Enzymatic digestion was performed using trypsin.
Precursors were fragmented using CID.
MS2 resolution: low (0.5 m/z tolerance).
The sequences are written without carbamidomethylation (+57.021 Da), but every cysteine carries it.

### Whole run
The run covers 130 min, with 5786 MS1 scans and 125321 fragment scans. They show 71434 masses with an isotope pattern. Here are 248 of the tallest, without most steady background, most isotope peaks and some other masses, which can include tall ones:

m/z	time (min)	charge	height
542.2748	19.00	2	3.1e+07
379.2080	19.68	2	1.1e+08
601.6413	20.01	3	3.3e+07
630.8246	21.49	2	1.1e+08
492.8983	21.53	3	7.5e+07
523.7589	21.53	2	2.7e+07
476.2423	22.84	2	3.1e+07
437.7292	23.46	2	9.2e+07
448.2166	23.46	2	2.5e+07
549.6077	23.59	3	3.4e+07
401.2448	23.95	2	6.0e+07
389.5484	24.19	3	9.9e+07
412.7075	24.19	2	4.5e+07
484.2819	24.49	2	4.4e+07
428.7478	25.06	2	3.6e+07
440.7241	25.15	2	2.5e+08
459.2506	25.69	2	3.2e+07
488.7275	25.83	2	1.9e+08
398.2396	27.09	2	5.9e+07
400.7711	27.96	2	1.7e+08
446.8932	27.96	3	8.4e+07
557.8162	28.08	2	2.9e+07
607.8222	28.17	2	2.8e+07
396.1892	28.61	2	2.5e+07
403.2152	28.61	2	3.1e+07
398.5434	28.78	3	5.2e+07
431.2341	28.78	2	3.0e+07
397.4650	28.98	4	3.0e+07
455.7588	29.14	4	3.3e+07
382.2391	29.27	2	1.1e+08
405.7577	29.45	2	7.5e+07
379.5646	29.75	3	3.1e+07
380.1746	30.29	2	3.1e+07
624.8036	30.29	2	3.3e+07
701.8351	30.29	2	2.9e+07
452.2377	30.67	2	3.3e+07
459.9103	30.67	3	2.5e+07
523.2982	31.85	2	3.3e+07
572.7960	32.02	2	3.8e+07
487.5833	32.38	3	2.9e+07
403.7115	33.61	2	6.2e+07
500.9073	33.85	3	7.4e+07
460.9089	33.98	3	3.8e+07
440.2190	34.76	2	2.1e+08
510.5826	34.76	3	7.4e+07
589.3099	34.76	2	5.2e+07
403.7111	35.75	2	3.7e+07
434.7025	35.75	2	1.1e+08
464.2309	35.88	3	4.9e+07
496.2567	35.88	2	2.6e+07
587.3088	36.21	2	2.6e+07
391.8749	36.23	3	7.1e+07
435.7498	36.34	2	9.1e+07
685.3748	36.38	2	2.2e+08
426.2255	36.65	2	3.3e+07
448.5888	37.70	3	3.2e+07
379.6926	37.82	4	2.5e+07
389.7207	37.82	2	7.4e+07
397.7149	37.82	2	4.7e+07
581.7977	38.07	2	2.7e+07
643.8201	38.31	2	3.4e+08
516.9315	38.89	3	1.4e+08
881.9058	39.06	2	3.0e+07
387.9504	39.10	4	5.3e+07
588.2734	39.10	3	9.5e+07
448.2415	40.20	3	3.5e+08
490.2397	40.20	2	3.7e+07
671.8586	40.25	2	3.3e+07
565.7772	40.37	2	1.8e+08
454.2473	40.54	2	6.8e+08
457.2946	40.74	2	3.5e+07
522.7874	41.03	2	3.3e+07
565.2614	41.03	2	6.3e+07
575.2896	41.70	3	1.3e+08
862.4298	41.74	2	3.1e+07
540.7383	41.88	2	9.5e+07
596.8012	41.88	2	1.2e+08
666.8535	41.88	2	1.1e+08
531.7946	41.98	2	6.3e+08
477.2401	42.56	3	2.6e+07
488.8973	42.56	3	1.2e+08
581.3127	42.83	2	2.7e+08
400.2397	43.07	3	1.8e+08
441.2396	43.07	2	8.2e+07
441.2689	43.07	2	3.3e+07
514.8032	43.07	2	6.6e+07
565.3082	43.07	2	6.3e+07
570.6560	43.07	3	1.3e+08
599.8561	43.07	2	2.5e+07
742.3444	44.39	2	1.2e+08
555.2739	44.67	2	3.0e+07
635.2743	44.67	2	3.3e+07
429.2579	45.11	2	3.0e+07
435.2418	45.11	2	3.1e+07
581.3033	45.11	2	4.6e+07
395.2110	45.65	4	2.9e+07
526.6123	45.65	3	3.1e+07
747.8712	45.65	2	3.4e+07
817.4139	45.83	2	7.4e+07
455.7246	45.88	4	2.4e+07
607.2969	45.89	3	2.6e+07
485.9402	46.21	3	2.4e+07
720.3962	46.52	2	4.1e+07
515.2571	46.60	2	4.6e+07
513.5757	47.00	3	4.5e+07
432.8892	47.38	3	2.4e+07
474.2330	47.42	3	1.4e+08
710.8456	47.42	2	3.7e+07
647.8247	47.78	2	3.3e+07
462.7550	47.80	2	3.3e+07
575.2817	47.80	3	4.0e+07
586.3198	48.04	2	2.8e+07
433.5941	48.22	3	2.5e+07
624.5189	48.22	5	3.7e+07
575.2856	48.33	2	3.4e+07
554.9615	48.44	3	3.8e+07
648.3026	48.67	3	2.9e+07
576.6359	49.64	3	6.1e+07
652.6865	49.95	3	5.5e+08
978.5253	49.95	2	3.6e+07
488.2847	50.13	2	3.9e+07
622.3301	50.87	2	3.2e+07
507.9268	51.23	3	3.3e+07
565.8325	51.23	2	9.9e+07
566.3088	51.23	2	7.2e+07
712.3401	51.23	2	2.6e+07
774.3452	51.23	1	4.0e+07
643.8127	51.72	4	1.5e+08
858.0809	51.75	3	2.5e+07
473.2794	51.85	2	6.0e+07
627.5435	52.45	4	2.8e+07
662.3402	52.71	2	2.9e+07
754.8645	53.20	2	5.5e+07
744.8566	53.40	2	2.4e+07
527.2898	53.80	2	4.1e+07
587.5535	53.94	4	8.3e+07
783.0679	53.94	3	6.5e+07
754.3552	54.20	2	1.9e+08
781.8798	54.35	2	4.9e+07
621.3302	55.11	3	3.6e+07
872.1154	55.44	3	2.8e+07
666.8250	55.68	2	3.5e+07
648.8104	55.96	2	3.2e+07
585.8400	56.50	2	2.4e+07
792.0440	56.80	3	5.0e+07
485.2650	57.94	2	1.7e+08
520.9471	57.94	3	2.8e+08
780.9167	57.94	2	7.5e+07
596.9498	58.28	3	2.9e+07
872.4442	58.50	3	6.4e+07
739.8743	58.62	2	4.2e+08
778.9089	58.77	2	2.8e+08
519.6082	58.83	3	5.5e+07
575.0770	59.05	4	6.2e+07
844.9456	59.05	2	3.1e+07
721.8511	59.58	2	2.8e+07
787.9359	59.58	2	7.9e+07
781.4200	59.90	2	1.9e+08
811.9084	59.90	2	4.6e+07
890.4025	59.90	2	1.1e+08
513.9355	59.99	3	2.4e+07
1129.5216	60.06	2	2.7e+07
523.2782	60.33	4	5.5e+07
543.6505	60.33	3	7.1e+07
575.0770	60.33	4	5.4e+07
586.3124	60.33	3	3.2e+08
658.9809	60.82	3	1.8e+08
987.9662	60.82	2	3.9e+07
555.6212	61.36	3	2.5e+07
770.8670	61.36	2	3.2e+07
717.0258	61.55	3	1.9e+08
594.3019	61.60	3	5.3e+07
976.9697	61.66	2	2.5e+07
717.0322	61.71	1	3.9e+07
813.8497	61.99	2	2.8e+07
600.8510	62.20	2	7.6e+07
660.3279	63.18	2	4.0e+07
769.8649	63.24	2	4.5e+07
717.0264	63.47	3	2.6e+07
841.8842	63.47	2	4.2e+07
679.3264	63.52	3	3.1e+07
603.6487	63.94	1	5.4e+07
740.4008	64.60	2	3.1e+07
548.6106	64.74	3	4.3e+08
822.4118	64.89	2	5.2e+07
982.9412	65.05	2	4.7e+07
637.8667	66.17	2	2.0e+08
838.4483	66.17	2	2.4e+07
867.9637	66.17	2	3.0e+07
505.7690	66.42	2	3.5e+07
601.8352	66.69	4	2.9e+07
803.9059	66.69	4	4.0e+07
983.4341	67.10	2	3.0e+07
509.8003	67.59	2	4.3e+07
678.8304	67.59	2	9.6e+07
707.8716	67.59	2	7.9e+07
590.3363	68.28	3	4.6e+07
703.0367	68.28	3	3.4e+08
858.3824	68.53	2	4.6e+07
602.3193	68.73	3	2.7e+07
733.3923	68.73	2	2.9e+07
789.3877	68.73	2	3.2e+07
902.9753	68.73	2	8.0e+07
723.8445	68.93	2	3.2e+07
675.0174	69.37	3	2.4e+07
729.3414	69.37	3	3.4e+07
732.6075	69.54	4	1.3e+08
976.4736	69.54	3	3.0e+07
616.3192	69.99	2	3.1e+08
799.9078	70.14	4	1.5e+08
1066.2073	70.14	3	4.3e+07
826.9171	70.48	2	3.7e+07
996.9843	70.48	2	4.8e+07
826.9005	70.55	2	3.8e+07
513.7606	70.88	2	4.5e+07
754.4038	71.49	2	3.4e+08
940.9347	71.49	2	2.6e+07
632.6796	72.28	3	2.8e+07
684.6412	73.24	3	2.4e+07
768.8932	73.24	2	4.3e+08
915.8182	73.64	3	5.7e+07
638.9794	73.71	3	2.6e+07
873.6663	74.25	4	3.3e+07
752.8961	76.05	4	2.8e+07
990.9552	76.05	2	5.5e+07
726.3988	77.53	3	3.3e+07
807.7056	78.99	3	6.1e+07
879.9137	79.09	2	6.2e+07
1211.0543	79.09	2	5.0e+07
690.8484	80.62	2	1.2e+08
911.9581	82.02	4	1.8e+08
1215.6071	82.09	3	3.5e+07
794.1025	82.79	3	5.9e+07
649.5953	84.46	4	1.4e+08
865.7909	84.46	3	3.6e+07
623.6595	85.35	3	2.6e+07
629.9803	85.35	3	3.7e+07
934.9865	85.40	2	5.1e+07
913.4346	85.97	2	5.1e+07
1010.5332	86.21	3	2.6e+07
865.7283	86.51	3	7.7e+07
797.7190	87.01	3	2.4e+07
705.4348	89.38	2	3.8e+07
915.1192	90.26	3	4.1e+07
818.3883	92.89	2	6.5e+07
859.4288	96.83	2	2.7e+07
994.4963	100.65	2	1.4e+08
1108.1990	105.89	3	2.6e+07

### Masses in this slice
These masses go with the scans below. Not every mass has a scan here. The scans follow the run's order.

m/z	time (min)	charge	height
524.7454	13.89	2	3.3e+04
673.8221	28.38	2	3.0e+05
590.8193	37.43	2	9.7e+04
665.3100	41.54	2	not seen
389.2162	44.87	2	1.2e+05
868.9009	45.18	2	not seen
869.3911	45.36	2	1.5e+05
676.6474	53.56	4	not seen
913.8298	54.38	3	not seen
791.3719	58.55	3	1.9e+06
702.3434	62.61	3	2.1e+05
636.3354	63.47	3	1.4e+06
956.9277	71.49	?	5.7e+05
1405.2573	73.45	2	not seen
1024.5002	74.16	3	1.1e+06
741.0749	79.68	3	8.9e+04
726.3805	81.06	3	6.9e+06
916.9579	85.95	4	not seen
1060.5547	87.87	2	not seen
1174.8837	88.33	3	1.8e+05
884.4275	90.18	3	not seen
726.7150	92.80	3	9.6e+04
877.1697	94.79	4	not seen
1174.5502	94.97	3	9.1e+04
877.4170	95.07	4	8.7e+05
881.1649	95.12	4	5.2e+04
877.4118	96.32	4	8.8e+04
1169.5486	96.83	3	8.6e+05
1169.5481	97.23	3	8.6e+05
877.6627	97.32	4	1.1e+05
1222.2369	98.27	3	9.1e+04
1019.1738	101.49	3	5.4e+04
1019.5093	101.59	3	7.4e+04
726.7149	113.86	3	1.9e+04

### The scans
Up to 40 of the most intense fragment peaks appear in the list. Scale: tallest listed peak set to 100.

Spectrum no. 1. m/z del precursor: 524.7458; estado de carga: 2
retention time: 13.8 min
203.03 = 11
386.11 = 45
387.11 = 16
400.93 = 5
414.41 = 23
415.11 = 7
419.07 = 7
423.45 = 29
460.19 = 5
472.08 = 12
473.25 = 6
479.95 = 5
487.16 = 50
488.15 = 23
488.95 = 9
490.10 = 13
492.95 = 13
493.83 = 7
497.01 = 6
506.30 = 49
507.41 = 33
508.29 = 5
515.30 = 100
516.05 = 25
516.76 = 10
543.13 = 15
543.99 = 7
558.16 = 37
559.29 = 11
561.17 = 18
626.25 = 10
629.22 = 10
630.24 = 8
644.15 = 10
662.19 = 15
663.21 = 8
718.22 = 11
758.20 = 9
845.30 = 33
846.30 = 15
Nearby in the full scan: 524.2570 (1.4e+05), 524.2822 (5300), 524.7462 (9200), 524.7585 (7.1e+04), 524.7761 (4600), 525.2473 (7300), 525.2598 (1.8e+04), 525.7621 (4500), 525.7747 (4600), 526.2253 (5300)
Peptide call: TTSEAATPN[+0.9840]R (confidence 65%); or TTSEAATPNR at M+1 (confidence 20%); or none of these (confidence 15%)
Marked peaks (top candidate):
| m/z | ion |
|---|---|
| 203.03 | b2 |
| 387.11 | y3 |
| 419.07 | b4 |
| 472.08 | b5-H2O |
| 488.15 | y4 |
| 488.95 | y4 iso1 |
| 490.10 | b5 |
| 515.30 | precursor-H2O^2+ |
| 543.13 | b6-H2O |
| 543.99 | b6-H2O iso1 |
| 561.17 | b6 |
| 644.15 | b7-H2O |
| 662.19 | b7 |
| 663.21 | b7 iso1 |
| 846.30 | y8 |

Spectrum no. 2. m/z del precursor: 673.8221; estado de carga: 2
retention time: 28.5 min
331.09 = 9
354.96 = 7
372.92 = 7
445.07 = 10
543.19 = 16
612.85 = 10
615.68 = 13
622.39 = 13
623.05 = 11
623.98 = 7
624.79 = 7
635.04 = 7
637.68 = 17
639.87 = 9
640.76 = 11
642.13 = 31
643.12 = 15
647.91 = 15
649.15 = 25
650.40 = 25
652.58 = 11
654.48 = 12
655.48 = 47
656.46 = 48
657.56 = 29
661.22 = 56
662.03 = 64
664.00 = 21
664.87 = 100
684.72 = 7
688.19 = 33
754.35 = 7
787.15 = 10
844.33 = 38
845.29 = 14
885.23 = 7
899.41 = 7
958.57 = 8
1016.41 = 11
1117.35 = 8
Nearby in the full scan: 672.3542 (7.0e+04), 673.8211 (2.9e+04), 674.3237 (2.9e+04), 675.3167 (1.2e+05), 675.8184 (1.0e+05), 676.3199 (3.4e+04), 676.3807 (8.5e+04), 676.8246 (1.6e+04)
Peptide call: QTCLGVNENPSK (confidence 99%)
Marked peaks:
| m/z | ion |
|---|---|
| 331.09 | y3 |
| 372.92 | b3-NH3 |
| 445.07 | y4 |
| 543.19 | b5-NH3 |
| 642.13 | b6-NH3 |
| 643.12 | b6-NH3 iso1 |
| 664.87 | precursor-H2O^2+ |
| 688.19 | y6 |
| 787.15 | y7 |
| 844.33 | y8 |
| 845.29 | y8 iso1 |
| 885.23 | b8-NH3 |
| 1016.41 | b9 |
| 1117.35 | y10 |

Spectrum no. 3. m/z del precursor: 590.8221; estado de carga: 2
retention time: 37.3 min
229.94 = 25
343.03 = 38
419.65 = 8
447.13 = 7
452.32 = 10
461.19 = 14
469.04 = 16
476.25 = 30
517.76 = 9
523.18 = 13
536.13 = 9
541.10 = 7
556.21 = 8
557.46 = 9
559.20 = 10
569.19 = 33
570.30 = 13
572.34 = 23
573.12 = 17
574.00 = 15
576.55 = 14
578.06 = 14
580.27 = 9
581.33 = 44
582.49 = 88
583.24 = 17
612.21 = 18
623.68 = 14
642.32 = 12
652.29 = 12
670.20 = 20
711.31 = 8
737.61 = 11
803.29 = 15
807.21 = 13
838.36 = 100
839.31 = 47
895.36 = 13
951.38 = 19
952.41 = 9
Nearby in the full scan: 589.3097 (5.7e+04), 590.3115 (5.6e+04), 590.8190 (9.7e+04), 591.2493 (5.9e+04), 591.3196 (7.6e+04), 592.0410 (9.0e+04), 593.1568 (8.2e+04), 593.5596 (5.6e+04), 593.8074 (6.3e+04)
Peptide call: TQLPTAPEAPR (confidence 90%)
Marked peaks:
| m/z | ion |
|---|---|
| 229.94 | b2 |
| 343.03 | b3 or y3 |
| 419.65 | y8^2+ |
| 476.25 | y9^2+ |
| 523.18 | b5-H2O |
| 541.10 | b5 |
| 569.19 | y5 |
| 570.30 | y5 iso1 |
| 581.33 | precursor-H2O^2+ |
| 612.21 | b6 |
| 838.36 | y8 |
| 839.31 | y8 iso1 |
| 951.38 | y9 |
| 952.41 | y9 iso1 |

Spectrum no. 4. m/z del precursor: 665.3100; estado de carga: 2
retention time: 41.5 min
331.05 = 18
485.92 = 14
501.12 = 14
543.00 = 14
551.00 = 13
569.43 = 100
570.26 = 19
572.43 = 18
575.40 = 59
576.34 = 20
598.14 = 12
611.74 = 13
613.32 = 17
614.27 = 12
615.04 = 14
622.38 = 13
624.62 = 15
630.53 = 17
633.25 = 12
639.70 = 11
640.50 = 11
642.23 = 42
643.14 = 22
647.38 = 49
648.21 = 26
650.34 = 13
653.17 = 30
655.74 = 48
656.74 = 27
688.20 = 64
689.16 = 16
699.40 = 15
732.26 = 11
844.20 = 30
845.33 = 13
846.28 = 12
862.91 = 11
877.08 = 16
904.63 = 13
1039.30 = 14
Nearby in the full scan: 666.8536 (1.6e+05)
Compared with scan 2, the neutral mass is about 17.02 Da lighter. Shared peaks include scan 2's y3, y6 and y8.
Peptide call: [-17.0265]-QTCLGVNENPSK (confidence 90%)
Marked peaks:
| m/z | ion |
|---|---|
| 331.05 | y3 |
| 485.92 | b4 |
| 543.00 | b5 |
| 642.23 | b6 |
| 643.14 | b6 iso1 |
| 688.20 | y6 |
| 689.16 | y6 iso1 |
| 844.20 | y8 |
| 845.33 | y8 iso1 |

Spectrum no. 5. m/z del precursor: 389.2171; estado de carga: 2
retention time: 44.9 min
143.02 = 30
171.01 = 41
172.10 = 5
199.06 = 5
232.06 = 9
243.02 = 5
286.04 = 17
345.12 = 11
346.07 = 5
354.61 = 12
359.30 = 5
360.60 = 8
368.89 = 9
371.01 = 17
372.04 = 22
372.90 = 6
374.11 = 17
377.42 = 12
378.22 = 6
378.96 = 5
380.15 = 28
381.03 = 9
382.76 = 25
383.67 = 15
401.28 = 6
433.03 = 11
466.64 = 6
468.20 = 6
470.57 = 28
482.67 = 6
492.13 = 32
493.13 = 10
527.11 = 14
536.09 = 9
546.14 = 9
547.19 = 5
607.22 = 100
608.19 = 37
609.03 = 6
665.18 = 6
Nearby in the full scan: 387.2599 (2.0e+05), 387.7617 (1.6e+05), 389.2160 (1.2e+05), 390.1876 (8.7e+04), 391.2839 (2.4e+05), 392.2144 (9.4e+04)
Peptide call: GIDFIGR (confidence 80%); or none of these (confidence 20%)
Marked peaks:
| m/z | ion |
|---|---|
| 143.02 | a2 |
| 171.01 | b2 |
| 232.06 | y2 |
| 286.04 | b3 |
| 345.12 | y3 |
| 360.60 | y6^2+ |
| 380.15 | precursor-H2O^2+ |
| 433.03 | b4 |
| 492.13 | y4 |
| 493.13 | y4 iso1 |
| 546.14 | b5 |
| 607.22 | y5 |
| 608.19 | y5 iso1 |

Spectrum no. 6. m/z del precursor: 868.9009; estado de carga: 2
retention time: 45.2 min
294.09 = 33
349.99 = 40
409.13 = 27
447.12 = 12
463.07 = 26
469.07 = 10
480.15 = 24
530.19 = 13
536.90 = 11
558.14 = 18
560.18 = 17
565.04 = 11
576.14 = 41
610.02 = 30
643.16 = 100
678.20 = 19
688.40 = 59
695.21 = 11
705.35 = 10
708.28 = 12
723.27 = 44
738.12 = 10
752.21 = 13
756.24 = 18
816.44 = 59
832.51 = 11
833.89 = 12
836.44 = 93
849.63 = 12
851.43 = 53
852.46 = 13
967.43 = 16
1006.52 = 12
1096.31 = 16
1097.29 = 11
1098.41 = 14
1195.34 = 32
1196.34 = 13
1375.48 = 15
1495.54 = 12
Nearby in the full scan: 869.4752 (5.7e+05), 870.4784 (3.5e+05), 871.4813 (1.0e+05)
Peptide call: IQGGSVVEMQGDEMTR (confidence 90%)
Marked peaks:
| m/z | ion |
|---|---|
| 708.28 | y6 |
| 752.21 | b8-H2O |
| 836.44 | y7 |
| 967.43 | y8 |
| 1096.31 | y9 |
| 1097.29 | y9 iso1 |
| 1195.34 | y10 |
| 1196.34 | y10 iso1 |
| 1495.54 | y14 |

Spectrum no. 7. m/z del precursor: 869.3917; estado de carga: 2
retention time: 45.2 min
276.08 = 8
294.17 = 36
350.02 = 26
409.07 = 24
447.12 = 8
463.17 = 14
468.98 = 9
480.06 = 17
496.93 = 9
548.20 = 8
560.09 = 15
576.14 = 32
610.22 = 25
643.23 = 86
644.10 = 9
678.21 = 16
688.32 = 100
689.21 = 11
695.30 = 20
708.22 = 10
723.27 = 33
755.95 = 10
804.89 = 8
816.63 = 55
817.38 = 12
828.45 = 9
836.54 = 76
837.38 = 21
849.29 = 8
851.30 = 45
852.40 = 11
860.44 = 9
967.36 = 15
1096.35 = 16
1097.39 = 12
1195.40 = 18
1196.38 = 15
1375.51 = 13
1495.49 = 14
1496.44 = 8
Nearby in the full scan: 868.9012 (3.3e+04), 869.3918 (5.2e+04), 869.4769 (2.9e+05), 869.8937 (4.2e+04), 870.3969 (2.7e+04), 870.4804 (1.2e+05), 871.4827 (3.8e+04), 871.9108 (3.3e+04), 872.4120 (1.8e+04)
Compared with scan 6, the neutral mass is about 0.98 Da heavier. Recurring here: scan 6's y6, y8, y9, y10 and y14.
Peptide call: IQ[+0.9840]GGSVVEMQGDEMTR (confidence 80%); or none of these (confidence 20%)
Marked peaks:
| m/z | ion |
|---|---|
| 276.08 | y2 |
| 708.22 | y6 |
| 860.44 | precursor-H2O^2+ |
| 967.36 | y8 |
| 1096.35 | y9 |
| 1097.39 | y9 iso1 |
| 1195.40 | y10 |
| 1196.38 | y10 iso1 |
| 1495.49 | y14 |
| 1496.44 | y14 iso1 |

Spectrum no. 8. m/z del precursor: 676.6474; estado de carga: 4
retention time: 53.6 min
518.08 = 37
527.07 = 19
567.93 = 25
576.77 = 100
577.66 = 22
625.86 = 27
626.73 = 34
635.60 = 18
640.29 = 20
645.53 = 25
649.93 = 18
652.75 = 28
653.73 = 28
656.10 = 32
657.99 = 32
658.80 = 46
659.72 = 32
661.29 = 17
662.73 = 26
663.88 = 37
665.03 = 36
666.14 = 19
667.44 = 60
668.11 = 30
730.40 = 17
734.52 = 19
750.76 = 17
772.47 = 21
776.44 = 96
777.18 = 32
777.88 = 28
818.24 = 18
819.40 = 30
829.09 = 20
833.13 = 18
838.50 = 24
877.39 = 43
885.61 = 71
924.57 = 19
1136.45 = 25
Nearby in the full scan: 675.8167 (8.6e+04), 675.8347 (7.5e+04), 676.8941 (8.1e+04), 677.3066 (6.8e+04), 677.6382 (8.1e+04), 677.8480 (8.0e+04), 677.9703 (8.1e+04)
Peptide call: SKRPIPISTTAPPIQSPLPVIPHQK at M+1 (confidence 15%); or SKRPIPISTTAPPIQ[+0.9840]SPLPVIPHQK (confidence 10%); or none of these (confidence 75%)
Marked peaks (top candidate):
| m/z | ion |
|---|---|
| 518.08 | y14^3+ |
| 576.77 | b11^2+ |
| 625.86 | b12^2+ |
| 730.40 | b14^2+ |
| 776.44 | y14^2+ |
| 777.88 | y22^3+ |
| 818.24 | y7 |
| 829.09 | b16-H2O^2+ |

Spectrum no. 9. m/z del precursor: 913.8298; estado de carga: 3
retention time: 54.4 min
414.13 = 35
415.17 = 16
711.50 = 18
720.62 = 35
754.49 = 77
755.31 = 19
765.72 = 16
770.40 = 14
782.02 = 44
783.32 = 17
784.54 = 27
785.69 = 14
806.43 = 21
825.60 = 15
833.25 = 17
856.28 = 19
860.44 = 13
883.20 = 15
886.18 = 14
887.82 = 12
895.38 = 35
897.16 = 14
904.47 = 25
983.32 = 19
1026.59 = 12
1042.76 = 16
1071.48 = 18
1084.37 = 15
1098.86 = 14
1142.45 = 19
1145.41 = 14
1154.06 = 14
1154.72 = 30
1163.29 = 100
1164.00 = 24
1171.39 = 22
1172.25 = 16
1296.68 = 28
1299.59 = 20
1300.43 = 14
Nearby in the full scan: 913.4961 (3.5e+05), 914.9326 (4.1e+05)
Peptide call: STNVAVDSGGGLLKPTVASQNQSLPVAK at M+1 (confidence 90%)
Marked peaks:
| m/z | ion |
|---|---|
| 414.13 | y4 |
| 720.62 | y14^2+ |
| 784.54 | y15^2+ |
| 856.28 | y8 |
| 983.32 | y20^2+ |
| 1026.59 | y21^2+ |
| 1071.48 | y10 |
| 1084.37 | y22^2+ |
| 1142.45 | y11 |
| 1154.06 | b24-H2O^2+ |
| 1163.29 | b24^2+ |
| 1171.39 | b13 |
| 1172.25 | b13 iso1 |
| 1296.68 | b27^2+ |
| 1299.59 | b14 |
| 1300.43 | b14 iso1 |

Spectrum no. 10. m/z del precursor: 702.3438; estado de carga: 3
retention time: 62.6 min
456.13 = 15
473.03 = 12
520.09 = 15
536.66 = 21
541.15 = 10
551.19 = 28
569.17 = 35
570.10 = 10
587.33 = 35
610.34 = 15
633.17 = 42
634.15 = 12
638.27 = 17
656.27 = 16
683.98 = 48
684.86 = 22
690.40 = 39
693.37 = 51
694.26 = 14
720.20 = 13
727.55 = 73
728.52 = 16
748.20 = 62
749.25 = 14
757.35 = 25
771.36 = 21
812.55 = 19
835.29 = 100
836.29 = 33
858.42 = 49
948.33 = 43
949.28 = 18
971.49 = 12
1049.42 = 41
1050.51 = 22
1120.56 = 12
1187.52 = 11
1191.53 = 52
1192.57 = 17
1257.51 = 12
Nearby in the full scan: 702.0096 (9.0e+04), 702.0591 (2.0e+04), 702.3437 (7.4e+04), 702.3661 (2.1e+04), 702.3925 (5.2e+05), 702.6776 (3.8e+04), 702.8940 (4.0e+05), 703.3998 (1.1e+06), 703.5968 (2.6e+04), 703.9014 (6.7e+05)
Peptide call: ETSYGLSFFKPQPGNFER at M+1 (confidence 45%); or none of these (confidence 55%)
Marked peaks:
| m/z | ion |
|---|---|
| 473.03 | y8^2+ |
| 520.09 | b5-H2O |
| 610.34 | y10^2+ |
| 683.98 | y11^2+ |
| 693.37 | b12^2+ |
| 720.20 | b7-H2O |
| 727.55 | y12^2+ |
| 812.55 | y14^2+ |
| 1257.51 | b11 |

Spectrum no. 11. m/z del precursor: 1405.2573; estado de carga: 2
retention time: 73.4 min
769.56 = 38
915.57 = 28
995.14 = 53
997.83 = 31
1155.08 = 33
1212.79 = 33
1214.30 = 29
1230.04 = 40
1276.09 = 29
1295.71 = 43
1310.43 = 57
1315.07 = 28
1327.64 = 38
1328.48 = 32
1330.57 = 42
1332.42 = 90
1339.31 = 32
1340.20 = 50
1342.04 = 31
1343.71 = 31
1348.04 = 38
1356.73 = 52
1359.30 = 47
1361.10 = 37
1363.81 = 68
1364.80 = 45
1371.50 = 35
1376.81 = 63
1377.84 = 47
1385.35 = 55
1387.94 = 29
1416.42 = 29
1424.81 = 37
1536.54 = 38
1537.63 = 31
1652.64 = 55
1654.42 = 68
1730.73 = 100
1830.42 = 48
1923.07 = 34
Peptide call: NMLFSGTNIAAGKAVGIVATTGVSTEIGK at M+2 (confidence 30%); or ETNELLKELGSLPLPLSASEQRQQK at M+1 (confidence 5%); or none of these (confidence 65%)
Marked peaks (top candidate):
| m/z | ion |
|---|---|
| 915.57 | y20^2+ |
| 1276.09 | y13 |
| 1376.81 | b14 |
| 1377.84 | b14 iso1 |

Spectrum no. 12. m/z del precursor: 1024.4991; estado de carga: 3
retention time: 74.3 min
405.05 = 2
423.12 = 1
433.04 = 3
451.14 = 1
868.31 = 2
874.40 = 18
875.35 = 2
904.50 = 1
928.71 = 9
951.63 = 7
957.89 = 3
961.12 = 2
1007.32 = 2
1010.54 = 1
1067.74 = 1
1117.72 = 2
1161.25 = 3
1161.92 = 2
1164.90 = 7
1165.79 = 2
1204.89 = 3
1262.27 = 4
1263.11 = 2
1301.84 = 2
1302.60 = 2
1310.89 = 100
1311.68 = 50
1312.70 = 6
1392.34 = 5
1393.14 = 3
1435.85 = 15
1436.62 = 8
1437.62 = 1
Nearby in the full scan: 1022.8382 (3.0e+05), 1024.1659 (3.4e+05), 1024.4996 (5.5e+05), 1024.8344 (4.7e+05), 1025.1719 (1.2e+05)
Peptide call: AESYPDSSTLVIDVAERDDSGVYNINLK at M+1 (confidence 90%)
Marked peaks:
| m/z | ion |
|---|---|
| 451.14 | b4 |
| 874.40 | y24^3+ |
| 928.71 | y25^3+ |
| 1007.32 | y9 |
| 1161.25 | y21^2+ |
| 1204.89 | y22^2+ |
| 1262.27 | y23^2+ |
| 1301.84 | y24-H2O^2+ |
| 1310.89 | y24^2+ |
| 1392.34 | y25^2+ |
| 1435.85 | y26^2+ |

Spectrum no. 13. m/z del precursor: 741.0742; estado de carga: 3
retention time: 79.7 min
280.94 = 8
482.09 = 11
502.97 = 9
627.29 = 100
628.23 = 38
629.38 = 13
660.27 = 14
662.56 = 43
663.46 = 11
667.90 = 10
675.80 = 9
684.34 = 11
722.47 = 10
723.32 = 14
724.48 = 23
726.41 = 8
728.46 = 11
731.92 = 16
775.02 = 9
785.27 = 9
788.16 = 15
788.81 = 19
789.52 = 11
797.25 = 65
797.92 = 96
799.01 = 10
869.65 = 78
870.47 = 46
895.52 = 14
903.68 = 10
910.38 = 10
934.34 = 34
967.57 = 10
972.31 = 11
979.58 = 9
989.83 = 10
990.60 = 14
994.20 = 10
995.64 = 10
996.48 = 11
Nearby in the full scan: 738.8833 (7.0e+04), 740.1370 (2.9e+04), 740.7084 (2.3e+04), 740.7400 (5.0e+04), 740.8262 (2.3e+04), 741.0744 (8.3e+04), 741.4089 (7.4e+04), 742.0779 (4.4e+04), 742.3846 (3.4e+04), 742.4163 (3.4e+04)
Peptide call: unknown

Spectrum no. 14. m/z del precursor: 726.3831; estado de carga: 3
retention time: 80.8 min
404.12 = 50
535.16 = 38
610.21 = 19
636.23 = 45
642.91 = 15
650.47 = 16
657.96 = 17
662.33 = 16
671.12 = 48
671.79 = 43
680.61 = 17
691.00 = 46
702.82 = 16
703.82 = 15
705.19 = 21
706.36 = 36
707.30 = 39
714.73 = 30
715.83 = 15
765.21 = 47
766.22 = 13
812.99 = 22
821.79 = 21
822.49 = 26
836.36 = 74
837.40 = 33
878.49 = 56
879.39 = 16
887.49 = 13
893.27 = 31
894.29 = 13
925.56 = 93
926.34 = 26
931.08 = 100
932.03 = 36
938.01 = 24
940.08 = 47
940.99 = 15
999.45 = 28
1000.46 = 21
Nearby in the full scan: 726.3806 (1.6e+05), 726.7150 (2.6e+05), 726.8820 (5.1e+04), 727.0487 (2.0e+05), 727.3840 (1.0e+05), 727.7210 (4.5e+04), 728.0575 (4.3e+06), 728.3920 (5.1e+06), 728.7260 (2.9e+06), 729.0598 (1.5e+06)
Peptide call: IGQPTLLLYVDAGAETMTQR (confidence 90%)
Marked peaks:
| m/z | ion |
|---|---|
| 404.12 | y3 |
| 535.16 | y4 |
| 610.21 | b6 |
| 636.23 | y5 |
| 642.91 | b12^2+ |
| 662.33 | b13-H2O^2+ or y12-H2O^2+ |
| 671.12 | y12^2+ or b13^2+ |
| 707.30 | b14^2+ |
| 765.21 | y6 |
| 766.22 | y6 iso1 |
| 812.99 | b16-H2O^2+ |
| 821.79 | b16^2+ |
| 836.36 | y7 or b8 |
| 878.49 | b17-H2O^2+ |
| 887.49 | b17^2+ |
| 893.27 | y8 |
| 894.29 | y8 iso1 |
| 938.01 | b18^2+ |
| 940.08 | y17^2+ |
| 999.45 | b9 |
| 1000.46 | b9 iso1 |

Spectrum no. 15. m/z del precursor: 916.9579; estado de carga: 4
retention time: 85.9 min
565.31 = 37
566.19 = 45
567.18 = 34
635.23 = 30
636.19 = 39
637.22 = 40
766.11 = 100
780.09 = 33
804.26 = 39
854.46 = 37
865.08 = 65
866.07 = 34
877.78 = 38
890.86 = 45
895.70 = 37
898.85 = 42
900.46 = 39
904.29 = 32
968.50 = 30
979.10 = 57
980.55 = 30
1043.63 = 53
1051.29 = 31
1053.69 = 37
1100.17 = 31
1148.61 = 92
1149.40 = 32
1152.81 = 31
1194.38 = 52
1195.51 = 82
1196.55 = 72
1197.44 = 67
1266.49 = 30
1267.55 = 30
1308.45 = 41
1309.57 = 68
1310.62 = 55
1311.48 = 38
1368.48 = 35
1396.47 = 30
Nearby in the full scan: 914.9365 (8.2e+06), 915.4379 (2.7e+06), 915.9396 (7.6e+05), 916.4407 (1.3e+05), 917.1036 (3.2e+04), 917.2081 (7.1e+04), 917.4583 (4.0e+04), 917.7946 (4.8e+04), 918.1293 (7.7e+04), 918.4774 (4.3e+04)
Peptide call: GMNALHVLEMSANPLENNGIEPGAFEGVTVFHIR at M+1 (confidence 75%); or none of these (confidence 25%)
Marked peaks:
| m/z | ion |
|---|---|
| 804.26 | y22^3+ |
| 968.50 | b18^2+ |
| 979.10 | y18^2+ |
| 1043.63 | y19^2+ |
| 1053.69 | b20^2+ |
| 1100.17 | y20^2+ |
| 1148.61 | y21^2+ |
| 1195.51 | b23^2+ |
| 1368.48 | b13 or b26^2+ |

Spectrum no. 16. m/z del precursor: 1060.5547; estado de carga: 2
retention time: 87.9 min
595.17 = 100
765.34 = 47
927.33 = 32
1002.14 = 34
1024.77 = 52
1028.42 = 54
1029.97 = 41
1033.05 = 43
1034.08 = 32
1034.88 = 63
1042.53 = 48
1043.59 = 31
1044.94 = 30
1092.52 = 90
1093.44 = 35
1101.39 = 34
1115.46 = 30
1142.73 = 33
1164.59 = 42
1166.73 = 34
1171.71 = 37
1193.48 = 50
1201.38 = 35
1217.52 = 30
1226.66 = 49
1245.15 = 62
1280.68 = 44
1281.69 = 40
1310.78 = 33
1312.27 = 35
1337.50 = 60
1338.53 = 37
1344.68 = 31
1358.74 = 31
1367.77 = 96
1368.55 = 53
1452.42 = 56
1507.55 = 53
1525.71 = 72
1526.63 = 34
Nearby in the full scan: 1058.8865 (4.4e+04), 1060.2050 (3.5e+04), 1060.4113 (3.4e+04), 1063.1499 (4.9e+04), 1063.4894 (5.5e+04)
Peptide call: GLLDGLVN[+0.9840]GSTPMVGIPEPPR (confidence 80%); or none of these (confidence 20%)
Marked peaks:
| m/z | ion |
|---|---|
| 595.17 | y5 |
| 765.34 | y7 |
| 927.33 | b10 |
| 1028.42 | b11 |
| 1092.52 | y10 |
| 1093.44 | y10 iso1 |
| 1193.48 | y11 |
| 1280.68 | y12 |
| 1281.69 | y12 iso1 |
| 1337.50 | y13 |
| 1338.53 | y13 iso1 |
| 1452.42 | y14 |
| 1525.71 | b16 |
| 1526.63 | b16 iso1 |

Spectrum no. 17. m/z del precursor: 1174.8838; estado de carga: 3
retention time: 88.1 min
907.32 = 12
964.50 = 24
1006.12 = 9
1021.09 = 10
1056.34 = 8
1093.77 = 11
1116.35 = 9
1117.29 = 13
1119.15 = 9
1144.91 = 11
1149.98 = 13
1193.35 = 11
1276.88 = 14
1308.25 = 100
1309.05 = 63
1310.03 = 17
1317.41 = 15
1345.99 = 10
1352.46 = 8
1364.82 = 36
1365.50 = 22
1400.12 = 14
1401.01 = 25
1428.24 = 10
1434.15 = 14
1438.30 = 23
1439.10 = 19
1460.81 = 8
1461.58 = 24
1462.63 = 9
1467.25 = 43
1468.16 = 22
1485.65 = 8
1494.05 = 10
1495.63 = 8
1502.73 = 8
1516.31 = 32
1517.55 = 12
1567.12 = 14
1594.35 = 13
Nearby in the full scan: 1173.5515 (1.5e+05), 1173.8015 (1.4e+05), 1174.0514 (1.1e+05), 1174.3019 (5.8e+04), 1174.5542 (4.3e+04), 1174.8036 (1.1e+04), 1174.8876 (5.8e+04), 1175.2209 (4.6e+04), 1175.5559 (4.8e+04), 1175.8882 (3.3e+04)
Peptide call: IEFEQFLPM[+15.9949]MQAISNNKDQGGYEDFVEGLR at M+1 (confidence 85%); or none of these (confidence 15%)
Marked peaks:
| m/z | ion |
|---|---|
| 907.32 | b7 |
| 964.50 | y8 or y17^2+ |
| 1021.09 | y18^2+ |
| 1056.34 | y19^2+ |
| 1308.25 | y23^2+ |
| 1352.46 | y12-NH3 |
| 1364.82 | y24^2+ |
| 1438.30 | y25^2+ |
| 1567.12 | y27^2+ |

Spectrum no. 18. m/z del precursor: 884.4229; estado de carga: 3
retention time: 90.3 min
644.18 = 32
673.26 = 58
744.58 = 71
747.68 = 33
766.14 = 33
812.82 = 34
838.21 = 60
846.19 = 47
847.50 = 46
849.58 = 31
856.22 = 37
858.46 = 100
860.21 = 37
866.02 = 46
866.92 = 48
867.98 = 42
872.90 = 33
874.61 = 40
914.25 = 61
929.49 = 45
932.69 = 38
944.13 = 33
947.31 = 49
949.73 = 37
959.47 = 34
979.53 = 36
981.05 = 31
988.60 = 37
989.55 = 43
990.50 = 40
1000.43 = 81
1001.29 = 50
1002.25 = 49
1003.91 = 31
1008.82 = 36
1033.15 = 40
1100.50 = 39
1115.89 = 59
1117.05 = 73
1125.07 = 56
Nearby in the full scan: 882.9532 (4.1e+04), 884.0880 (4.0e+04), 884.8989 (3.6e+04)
Peptide call: no reliable match

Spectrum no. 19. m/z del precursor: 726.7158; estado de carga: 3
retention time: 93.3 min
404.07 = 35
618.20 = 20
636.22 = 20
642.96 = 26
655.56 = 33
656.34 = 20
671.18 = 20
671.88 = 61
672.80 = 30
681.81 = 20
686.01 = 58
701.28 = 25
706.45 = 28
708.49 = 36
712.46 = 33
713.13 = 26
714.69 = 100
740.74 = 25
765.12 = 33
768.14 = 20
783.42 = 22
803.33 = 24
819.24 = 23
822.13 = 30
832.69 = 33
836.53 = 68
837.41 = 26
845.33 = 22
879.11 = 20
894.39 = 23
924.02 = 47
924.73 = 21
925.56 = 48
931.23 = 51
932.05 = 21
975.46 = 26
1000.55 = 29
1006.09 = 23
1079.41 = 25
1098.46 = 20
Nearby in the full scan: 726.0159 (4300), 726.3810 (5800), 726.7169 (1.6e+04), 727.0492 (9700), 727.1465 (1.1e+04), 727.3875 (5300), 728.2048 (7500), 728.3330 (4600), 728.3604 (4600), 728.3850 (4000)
Peptide call: IGQPTLLLYVDAGAETMTQR at M+1 (confidence 35%); or IGQ[+0.9840]PTLLLYVDAGAETMTQR (confidence 5%); or none of these (confidence 60%)
Marked peaks (top candidate):
| m/z | ion |
|---|---|
| 404.07 | y3 |
| 618.20 | y5-H2O |
| 636.22 | y5 |
| 642.96 | b12^2+ |
| 671.18 | y12^2+ or b13^2+ |
| 706.45 | b7-NH3 |
| 765.12 | y6 |
| 822.13 | b16^2+ |
| 836.53 | b8 or y7 |
| 1079.41 | y10 |
| 1098.46 | b10 |

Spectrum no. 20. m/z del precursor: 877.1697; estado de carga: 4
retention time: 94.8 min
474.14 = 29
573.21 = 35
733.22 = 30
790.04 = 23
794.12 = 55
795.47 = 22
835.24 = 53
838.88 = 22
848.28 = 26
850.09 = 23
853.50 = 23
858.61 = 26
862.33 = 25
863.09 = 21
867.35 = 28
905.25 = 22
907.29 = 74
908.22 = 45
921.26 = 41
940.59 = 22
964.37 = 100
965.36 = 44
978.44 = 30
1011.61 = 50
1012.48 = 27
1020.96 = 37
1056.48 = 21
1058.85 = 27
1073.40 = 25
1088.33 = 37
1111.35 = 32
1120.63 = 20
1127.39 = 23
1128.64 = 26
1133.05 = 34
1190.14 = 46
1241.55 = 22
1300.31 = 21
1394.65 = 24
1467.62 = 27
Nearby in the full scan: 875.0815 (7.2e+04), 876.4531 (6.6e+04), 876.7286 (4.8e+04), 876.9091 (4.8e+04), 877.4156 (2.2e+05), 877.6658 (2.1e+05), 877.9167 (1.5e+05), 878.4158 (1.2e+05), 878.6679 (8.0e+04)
Peptide call: IEFEQFLPMMQAISNNKDQGGYEDFVEGLR (confidence 90%)
Marked peaks:
| m/z | ion |
|---|---|
| 474.14 | y4 |
| 573.21 | y5 |
| 733.22 | b12^2+ |
| 794.12 | b6 |
| 835.24 | y7 |
| 907.29 | b7 |
| 908.22 | b7 iso1 |
| 921.26 | y16^2+ |
| 964.37 | y8 |
| 965.36 | y8 iso1 |
| 1011.61 | b17^2+ |
| 1020.96 | y18^2+ |
| 1056.48 | y19^2+ |
| 1120.63 | y20^2+ |
| 1127.39 | y9 |
| 1133.05 | b19^2+ |
| 1190.14 | b21^2+ |
| 1241.55 | y11 |
| 1300.31 | y23^2+ |
| 1394.65 | b11 |
| 1467.62 | b25^2+ or y13-NH3 |

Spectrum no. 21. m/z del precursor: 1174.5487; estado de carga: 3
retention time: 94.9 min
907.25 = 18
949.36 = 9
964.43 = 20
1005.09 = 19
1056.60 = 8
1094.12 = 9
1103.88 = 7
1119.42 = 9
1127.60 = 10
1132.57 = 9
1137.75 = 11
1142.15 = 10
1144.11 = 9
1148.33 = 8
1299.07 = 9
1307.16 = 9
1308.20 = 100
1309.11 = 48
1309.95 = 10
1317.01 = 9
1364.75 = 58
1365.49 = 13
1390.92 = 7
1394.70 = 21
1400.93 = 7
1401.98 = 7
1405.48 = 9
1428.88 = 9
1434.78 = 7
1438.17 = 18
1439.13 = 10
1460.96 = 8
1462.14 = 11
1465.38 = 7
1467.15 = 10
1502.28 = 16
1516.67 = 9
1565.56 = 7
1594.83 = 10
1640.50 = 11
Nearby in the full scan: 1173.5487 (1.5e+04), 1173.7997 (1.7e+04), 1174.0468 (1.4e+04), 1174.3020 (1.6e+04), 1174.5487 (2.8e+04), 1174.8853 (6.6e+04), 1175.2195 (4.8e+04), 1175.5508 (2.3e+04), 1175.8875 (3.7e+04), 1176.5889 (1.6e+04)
Peptide call: IEFEQFLPM[+15.9949]MQAISNNKDQGGYEDFVEGLR (confidence 45%); or IEFEQFLPMM[+15.9949]QAISNNKDQGGYEDFVEGLR (confidence 45%)
Marked peaks (top candidate):
| m/z | ion |
|---|---|
| 964.43 | y8 or y17^2+ |
| 1056.60 | y19^2+ |
| 1094.12 | y28^3+ |
| 1127.60 | y9 |
| 1308.20 | y23^2+ |
| 1364.75 | y24^2+ |
| 1438.17 | y25^2+ |
| 1502.28 | y26^2+ |
| 1594.83 | b13 |
| 1640.50 | y28^2+ |

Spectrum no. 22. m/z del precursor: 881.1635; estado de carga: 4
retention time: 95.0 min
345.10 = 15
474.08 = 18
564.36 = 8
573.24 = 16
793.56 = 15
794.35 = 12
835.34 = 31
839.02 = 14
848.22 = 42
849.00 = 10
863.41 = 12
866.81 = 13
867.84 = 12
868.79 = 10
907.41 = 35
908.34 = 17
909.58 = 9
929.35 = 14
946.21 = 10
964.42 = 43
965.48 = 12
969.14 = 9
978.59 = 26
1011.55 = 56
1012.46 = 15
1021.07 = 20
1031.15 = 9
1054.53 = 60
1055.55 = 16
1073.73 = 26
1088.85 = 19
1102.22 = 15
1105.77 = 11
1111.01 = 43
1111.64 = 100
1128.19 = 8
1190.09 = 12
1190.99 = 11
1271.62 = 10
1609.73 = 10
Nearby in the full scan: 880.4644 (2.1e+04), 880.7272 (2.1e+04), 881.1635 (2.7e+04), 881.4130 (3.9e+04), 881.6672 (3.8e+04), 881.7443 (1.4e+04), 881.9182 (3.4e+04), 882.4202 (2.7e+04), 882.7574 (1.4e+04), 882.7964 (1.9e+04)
Relative to scan 20, this peptide measures about 15.98 Da heavier. Shared peaks include scan 20's b7, y4, y5, y7, y8 and y18^2+.
Peptide call: IEFEQFLPMM[+15.9949]QAISNNKDQGGYEDFVEGLR (confidence 55%); or IEFEQFLPM[+15.9949]MQAISNNKDQGGYEDFVEGLR (confidence 35%)
Marked peaks (top candidate):
| m/z | ion |
|---|---|
| 345.10 | y3 |
| 474.08 | y4 |
| 564.36 | y9^2+ |
| 573.24 | y5 |
| 835.34 | y7 |
| 907.41 | b7 |
| 908.34 | b7 iso1 |
| 964.42 | y8 |
| 965.48 | y8 iso1 |
| 1021.07 | y18^2+ |
| 1111.64 | y20-H2O^2+ |

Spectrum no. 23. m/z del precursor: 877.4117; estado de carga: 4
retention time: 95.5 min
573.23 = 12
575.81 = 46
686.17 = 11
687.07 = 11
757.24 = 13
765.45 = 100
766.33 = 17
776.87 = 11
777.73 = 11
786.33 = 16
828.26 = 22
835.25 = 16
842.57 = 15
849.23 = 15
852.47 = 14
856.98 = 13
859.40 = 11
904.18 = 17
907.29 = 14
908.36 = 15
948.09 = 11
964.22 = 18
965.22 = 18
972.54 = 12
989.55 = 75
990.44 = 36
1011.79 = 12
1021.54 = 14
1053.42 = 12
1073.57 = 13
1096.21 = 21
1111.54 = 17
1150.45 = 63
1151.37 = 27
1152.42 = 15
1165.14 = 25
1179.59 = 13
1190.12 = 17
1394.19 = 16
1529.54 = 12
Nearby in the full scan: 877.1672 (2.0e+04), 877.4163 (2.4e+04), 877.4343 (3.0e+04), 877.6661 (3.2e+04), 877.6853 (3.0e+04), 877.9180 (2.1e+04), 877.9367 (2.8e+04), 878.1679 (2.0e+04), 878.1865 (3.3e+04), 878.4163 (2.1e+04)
Peptide call: IEFEQFLPMMQAISNN[+0.9840]KDQGGYEDFVEGLR (confidence 30%); or IEFEQFLPMMQAISN[+0.9840]NKDQGGYEDFVEGLR (confidence 30%); or IEFEQFLPMMQAISNNKDQ[+0.9840]GGYEDFVEGLR (confidence 15%); or none of these (confidence 25%)
Marked peaks (top candidate):
| m/z | ion |
|---|---|
| 573.23 | y5 |
| 835.25 | y7 |
| 907.29 | b7 |
| 948.09 | b16^2+ or y25-H2O^3+ |
| 964.22 | y8 |
| 1011.79 | b17^2+ |
| 1021.54 | y18^2+ |
| 1394.19 | b24^2+ |

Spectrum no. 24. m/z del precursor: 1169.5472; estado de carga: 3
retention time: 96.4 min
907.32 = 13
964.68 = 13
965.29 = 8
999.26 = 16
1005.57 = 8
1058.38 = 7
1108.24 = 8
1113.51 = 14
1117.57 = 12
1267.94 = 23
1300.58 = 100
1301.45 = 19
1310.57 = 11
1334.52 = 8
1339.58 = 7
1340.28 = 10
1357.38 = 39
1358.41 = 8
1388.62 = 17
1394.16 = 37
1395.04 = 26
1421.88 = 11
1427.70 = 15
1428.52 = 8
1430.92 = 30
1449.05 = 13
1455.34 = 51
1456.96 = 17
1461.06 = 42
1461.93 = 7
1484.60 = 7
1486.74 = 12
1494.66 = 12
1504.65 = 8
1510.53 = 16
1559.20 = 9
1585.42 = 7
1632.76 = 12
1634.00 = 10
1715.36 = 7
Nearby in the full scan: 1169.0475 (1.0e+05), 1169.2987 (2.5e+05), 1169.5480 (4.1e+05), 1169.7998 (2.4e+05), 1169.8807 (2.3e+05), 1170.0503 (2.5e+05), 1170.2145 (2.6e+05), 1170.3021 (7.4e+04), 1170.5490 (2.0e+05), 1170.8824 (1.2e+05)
Peptide call: IEFEQFLPMMQAISN[+0.9840]NKDQGGYEDFVEGLR (confidence 25%); or IEFEQFLPMMQAISNN[+0.9840]KDQGGYEDFVEGLR (confidence 25%); or IEFEQFLPMMQ[+0.9840]AISNNKDQGGYEDFVEGLR (confidence 15%); or IEFEQFLPMMQAISNNKDQ[+0.9840]GGYEDFVEGLR (confidence 10%); or none of these (confidence 25%)
Marked peaks (top candidate):
| m/z | ion |
|---|---|
| 907.32 | b7 |
| 964.68 | y8 |
| 965.29 | y17^2+ |
| 1117.57 | b9-H2O |
| 1300.58 | y23^2+ |
| 1357.38 | y24^2+ |
| 1394.16 | b24^2+ |
| 1421.88 | y25-H2O^2+ |
| 1430.92 | y25^2+ |
| 1484.60 | y13 |
| 1494.66 | y26^2+ |
| 1559.20 | y27^2+ |
| 1632.76 | y28^2+ |

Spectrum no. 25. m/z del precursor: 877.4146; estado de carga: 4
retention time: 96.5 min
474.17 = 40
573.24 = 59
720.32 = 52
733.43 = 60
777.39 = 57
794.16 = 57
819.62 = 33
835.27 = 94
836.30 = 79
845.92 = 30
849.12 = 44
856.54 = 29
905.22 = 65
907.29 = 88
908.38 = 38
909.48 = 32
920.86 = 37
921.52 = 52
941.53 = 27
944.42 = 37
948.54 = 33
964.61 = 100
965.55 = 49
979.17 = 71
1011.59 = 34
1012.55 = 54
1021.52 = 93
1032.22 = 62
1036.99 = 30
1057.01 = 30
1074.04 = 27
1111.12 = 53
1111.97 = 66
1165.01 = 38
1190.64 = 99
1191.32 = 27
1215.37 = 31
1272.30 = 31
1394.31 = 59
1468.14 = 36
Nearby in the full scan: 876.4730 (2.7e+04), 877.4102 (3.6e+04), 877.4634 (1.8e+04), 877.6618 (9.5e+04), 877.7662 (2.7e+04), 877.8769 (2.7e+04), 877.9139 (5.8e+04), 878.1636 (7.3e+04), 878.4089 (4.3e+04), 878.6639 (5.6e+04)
Peptide call: IEFEQFLPMMQAISNNKDQ[+0.9840]GGYEDFVEGLR (confidence 30%); or IEFEQFLPMMQAISNN[+0.9840]KDQGGYEDFVEGLR (confidence 20%); or IEFEQFLPMMQAISN[+0.9840]NKDQGGYEDFVEGLR (confidence 20%); or none of these (confidence 30%)
Marked peaks (top candidate):
| m/z | ion |
|---|---|
| 474.17 | y4 |
| 573.24 | y5 |
| 720.32 | y6 |
| 835.27 | y7 |
| 905.22 | y24^3+ |
| 907.29 | b7 |
| 908.38 | b7 iso1 |
| 921.52 | y16^2+ |
| 1011.59 | b17^2+ |
| 1021.52 | y18^2+ |
| 1057.01 | y19^2+ |
| 1190.64 | b21^2+ |
| 1272.30 | b22^2+ |
| 1394.31 | b24^2+ |
| 1468.14 | b25^2+ |

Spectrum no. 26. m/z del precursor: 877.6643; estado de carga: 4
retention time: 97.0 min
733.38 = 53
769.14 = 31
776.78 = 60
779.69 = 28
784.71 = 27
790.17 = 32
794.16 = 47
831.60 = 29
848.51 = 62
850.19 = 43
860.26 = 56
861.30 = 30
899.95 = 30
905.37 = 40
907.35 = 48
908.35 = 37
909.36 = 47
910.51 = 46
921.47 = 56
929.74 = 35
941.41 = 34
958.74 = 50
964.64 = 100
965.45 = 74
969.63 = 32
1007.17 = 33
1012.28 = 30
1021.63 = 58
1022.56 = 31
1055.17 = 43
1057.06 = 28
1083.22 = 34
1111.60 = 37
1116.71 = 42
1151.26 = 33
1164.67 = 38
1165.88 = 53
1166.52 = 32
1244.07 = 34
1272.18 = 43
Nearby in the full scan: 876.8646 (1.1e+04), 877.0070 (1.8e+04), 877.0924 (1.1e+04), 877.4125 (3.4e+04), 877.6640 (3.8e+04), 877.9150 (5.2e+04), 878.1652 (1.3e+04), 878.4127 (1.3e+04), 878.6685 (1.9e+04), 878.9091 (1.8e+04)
Peptide call: IEFEQFLPMMQAISNNKDQ[+0.9840]GGYEDFVEGLR at M+1 (confidence 30%); or none of these (confidence 70%)
Marked peaks:
| m/z | ion |
|---|---|
| 794.16 | b6 |
| 907.35 | b7 |
| 921.47 | y16^2+ |
| 964.64 | y8 or y17^2+ |
| 1021.63 | y18^2+ |
| 1057.06 | y19^2+ |
| 1272.18 | b22^2+ |

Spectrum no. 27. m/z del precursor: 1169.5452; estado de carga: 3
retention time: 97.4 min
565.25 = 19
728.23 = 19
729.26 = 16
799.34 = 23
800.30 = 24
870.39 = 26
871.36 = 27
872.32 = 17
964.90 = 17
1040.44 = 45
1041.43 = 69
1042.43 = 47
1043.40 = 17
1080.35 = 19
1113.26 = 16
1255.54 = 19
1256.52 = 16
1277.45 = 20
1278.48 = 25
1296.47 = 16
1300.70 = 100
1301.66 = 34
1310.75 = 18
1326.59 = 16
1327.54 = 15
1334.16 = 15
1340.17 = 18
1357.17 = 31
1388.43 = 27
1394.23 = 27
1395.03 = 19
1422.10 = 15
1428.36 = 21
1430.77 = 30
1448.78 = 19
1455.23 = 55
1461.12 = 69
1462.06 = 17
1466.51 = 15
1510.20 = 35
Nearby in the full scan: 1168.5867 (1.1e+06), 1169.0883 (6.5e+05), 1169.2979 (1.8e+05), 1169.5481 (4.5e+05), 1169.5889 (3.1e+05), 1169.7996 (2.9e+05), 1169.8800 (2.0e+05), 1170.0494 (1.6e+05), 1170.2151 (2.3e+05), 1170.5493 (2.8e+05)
Peptide call: IEFEQFLPMMQ[+0.9840]AISNNKDQGGYEDFVEGLR (confidence 15%); or IEFEQFLPMMQAISNNKDQ[+0.9840]GGYEDFVEGLR (confidence 10%); or IEFEQFLPMMQAISNN[+0.9840]KDQGGYEDFVEGLR (confidence 10%); or IEFEQFLPMMQAISN[+0.9840]NKDQGGYEDFVEGLR (confidence 10%); or none of these (confidence 55%)
Marked peaks (top candidate):
| m/z | ion |
|---|---|
| 964.90 | y17^2+ |
| 1300.70 | y23^2+ |
| 1357.17 | y24^2+ |
| 1394.23 | b24^2+ |
| 1430.77 | y25^2+ |
| 1448.78 | b12-H2O |
| 1466.51 | b12 or y13-H2O |

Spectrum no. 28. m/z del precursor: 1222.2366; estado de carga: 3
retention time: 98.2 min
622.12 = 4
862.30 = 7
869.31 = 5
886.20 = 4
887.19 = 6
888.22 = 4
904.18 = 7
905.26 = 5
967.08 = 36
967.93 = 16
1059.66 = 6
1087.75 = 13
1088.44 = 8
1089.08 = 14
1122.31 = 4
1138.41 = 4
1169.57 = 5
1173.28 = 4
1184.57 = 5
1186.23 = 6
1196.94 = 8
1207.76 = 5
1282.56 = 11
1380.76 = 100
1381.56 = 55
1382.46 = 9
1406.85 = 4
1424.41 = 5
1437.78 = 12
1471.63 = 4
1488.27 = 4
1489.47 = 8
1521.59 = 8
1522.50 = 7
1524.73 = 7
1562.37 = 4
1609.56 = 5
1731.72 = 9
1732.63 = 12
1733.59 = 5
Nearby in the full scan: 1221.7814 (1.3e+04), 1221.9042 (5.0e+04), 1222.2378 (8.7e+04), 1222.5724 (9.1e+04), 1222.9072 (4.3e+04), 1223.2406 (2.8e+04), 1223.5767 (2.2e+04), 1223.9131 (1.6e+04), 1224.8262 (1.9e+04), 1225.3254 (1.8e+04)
Peptide call: SMIDNETLPVEFLGGQPLCMNQYYQILSSCR at M+1 (confidence 85%); or none of these (confidence 15%)
Marked peaks:
| m/z | ion |
|---|---|
| 622.12 | y5 |
| 886.20 | b8-H2O |
| 887.19 | b8-NH3 |
| 888.22 | b8-NH3 iso1 |
| 904.18 | b8 |
| 905.26 | b8 iso1 |
| 967.08 | y15^2+ |
| 1059.66 | y17^2+ |
| 1087.75 | y18^2+ |
| 1282.56 | y21^2+ |
| 1380.76 | y23^2+ |
| 1471.63 | b13-H2O |
| 1489.47 | b13 |
| 1521.59 | b26^2+ |
| 1562.37 | y12 |
| 1731.72 | b16 |

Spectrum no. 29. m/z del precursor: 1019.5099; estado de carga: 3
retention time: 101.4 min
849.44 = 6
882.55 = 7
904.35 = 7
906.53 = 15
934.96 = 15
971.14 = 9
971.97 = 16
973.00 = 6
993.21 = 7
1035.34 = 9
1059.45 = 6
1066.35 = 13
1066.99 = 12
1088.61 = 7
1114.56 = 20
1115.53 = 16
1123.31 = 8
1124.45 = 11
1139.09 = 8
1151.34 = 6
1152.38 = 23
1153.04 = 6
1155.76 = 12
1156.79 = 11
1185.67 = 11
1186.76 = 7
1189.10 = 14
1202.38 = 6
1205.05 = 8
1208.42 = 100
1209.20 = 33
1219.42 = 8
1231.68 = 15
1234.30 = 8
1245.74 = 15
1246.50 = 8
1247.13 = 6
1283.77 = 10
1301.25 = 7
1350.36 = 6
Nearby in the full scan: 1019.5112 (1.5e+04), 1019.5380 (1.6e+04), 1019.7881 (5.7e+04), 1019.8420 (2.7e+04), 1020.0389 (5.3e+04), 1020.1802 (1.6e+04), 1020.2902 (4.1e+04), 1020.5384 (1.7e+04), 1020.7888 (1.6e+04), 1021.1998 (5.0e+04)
Peptide call: GFADQFLYEYSSNYGQAPLPLLVAYTK at M+1 (confidence 55%); or none of these (confidence 45%)
Marked peaks:
| m/z | ion |
|---|---|
| 993.21 | y18^2+ |
| 1114.56 | y10 |
| 1115.53 | y10 iso1 |
| 1139.09 | y20^2+ |
| 1185.67 | y11 |
| 1186.76 | y11 iso1 |

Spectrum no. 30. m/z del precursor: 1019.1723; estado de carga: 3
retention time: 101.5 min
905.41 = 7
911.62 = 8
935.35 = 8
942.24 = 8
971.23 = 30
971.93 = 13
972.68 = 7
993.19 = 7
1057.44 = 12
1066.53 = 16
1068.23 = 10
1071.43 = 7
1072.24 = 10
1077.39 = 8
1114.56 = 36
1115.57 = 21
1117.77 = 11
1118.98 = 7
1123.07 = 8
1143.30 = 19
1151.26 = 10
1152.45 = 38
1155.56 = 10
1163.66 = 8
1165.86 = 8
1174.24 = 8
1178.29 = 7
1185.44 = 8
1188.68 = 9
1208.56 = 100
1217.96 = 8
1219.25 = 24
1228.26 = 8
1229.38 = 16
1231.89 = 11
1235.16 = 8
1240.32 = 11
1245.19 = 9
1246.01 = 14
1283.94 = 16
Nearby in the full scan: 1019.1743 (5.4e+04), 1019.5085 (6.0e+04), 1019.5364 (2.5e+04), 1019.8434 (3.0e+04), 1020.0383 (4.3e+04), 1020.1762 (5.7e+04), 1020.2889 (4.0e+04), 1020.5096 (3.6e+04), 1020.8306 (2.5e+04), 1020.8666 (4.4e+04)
Peptide call: GFADQFLYEYSSNYGQAPLPLLVAYTK (confidence 60%); or none of these (confidence 40%)
Marked peaks:
| m/z | ion |
|---|---|
| 911.62 | y17^2+ |
| 942.24 | b8 |
| 971.23 | b17^2+ |
| 993.19 | y18^2+ |
| 1057.44 | y19^2+ |
| 1071.43 | b9 |
| 1114.56 | y10 |
| 1115.57 | y10 iso1 |

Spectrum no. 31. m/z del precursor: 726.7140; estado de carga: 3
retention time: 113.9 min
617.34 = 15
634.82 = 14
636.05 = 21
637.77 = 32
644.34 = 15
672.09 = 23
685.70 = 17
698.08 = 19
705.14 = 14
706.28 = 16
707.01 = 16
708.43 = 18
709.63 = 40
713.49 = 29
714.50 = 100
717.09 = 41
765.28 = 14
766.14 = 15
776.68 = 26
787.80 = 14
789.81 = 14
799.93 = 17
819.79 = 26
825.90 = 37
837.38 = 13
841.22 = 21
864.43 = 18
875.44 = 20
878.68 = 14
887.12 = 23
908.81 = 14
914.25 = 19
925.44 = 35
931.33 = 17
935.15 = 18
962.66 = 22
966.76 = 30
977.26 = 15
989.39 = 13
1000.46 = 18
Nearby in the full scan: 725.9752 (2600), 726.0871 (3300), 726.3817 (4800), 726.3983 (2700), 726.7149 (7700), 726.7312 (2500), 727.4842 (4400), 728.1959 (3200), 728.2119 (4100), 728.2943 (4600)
Peptide call: none found

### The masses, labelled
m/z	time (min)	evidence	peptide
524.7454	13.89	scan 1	TTSEAATPN[+0.9840]R (uncertain)
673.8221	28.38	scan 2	QTCLGVNENPSK
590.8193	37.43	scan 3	TQLPTAPEAPR
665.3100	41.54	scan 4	[-17.0265]-QTCLGVNENPSK
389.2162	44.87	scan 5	GIDFIGR (uncertain)
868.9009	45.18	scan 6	IQGGSVVEMQGDEMTR
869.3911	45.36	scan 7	IQ[+0.9840]GGSVVEMQGDEMTR (uncertain)
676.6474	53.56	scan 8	SKRPIPISTTAPPIQSPLPVIPHQK at M+1 (only a guess)
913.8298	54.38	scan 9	STNVAVDSGGGLLKPTVASQNQSLPVAK at M+1
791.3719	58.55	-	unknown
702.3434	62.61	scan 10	ETSYGLSFFKPQPGNFER at M+1 (only a guess)
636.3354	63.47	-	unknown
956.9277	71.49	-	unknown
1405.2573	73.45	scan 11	NMLFSGTNIAAGKAVGIVATTGVSTEIGK at M+2 (only a guess)
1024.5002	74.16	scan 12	AESYPDSSTLVIDVAERDDSGVYNINLK at M+1
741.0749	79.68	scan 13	unknown
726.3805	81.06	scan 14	IGQPTLLLYVDAGAETMTQR
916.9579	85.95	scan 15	GMNALHVLEMSANPLENNGIEPGAFEGVTVFHIR at M+1 (uncertain)
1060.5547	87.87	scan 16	GLLDGLVN[+0.9840]GSTPMVGIPEPPR (uncertain)
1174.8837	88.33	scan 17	IEFEQFLPM[+15.9949]MQAISNNKDQGGYEDFVEGLR at M+1
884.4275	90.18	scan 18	unknown
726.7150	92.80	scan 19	IGQPTLLLYVDAGAETMTQR at M+1 (only a guess)
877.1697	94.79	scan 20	IEFEQFLPMMQAISNNKDQGGYEDFVEGLR
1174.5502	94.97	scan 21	IEFEQFLPM[+15.9949]MQAISNNKDQGGYEDFVEGLR (site uncertain)
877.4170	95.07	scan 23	IEFEQFLPMMQAISNN[+0.9840]KDQGGYEDFVEGLR (only a guess)
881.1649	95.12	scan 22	IEFEQFLPMM[+15.9949]QAISNNKDQGGYEDFVEGLR (site uncertain)
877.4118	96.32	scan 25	IEFEQFLPMMQAISNNKDQ[+0.9840]GGYEDFVEGLR (only a guess)
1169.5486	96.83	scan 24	IEFEQFLPMMQAISN[+0.9840]NKDQGGYEDFVEGLR (site uncertain)
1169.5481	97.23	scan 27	IEFEQFLPMMQ[+0.9840]AISNNKDQGGYEDFVEGLR (only a guess)
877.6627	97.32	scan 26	IEFEQFLPMMQAISNNKDQ[+0.9840]GGYEDFVEGLR at M+1 (only a guess)
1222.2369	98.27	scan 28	SMIDNETLPVEFLGGQPLCMNQYYQILSSCR at M+1
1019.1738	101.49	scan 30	GFADQFLYEYSSNYGQAPLPLLVAYTK (uncertain)
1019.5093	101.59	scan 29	GFADQFLYEYSSNYGQAPLPLLVAYTK at M+1 (uncertain)
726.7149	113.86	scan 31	unknown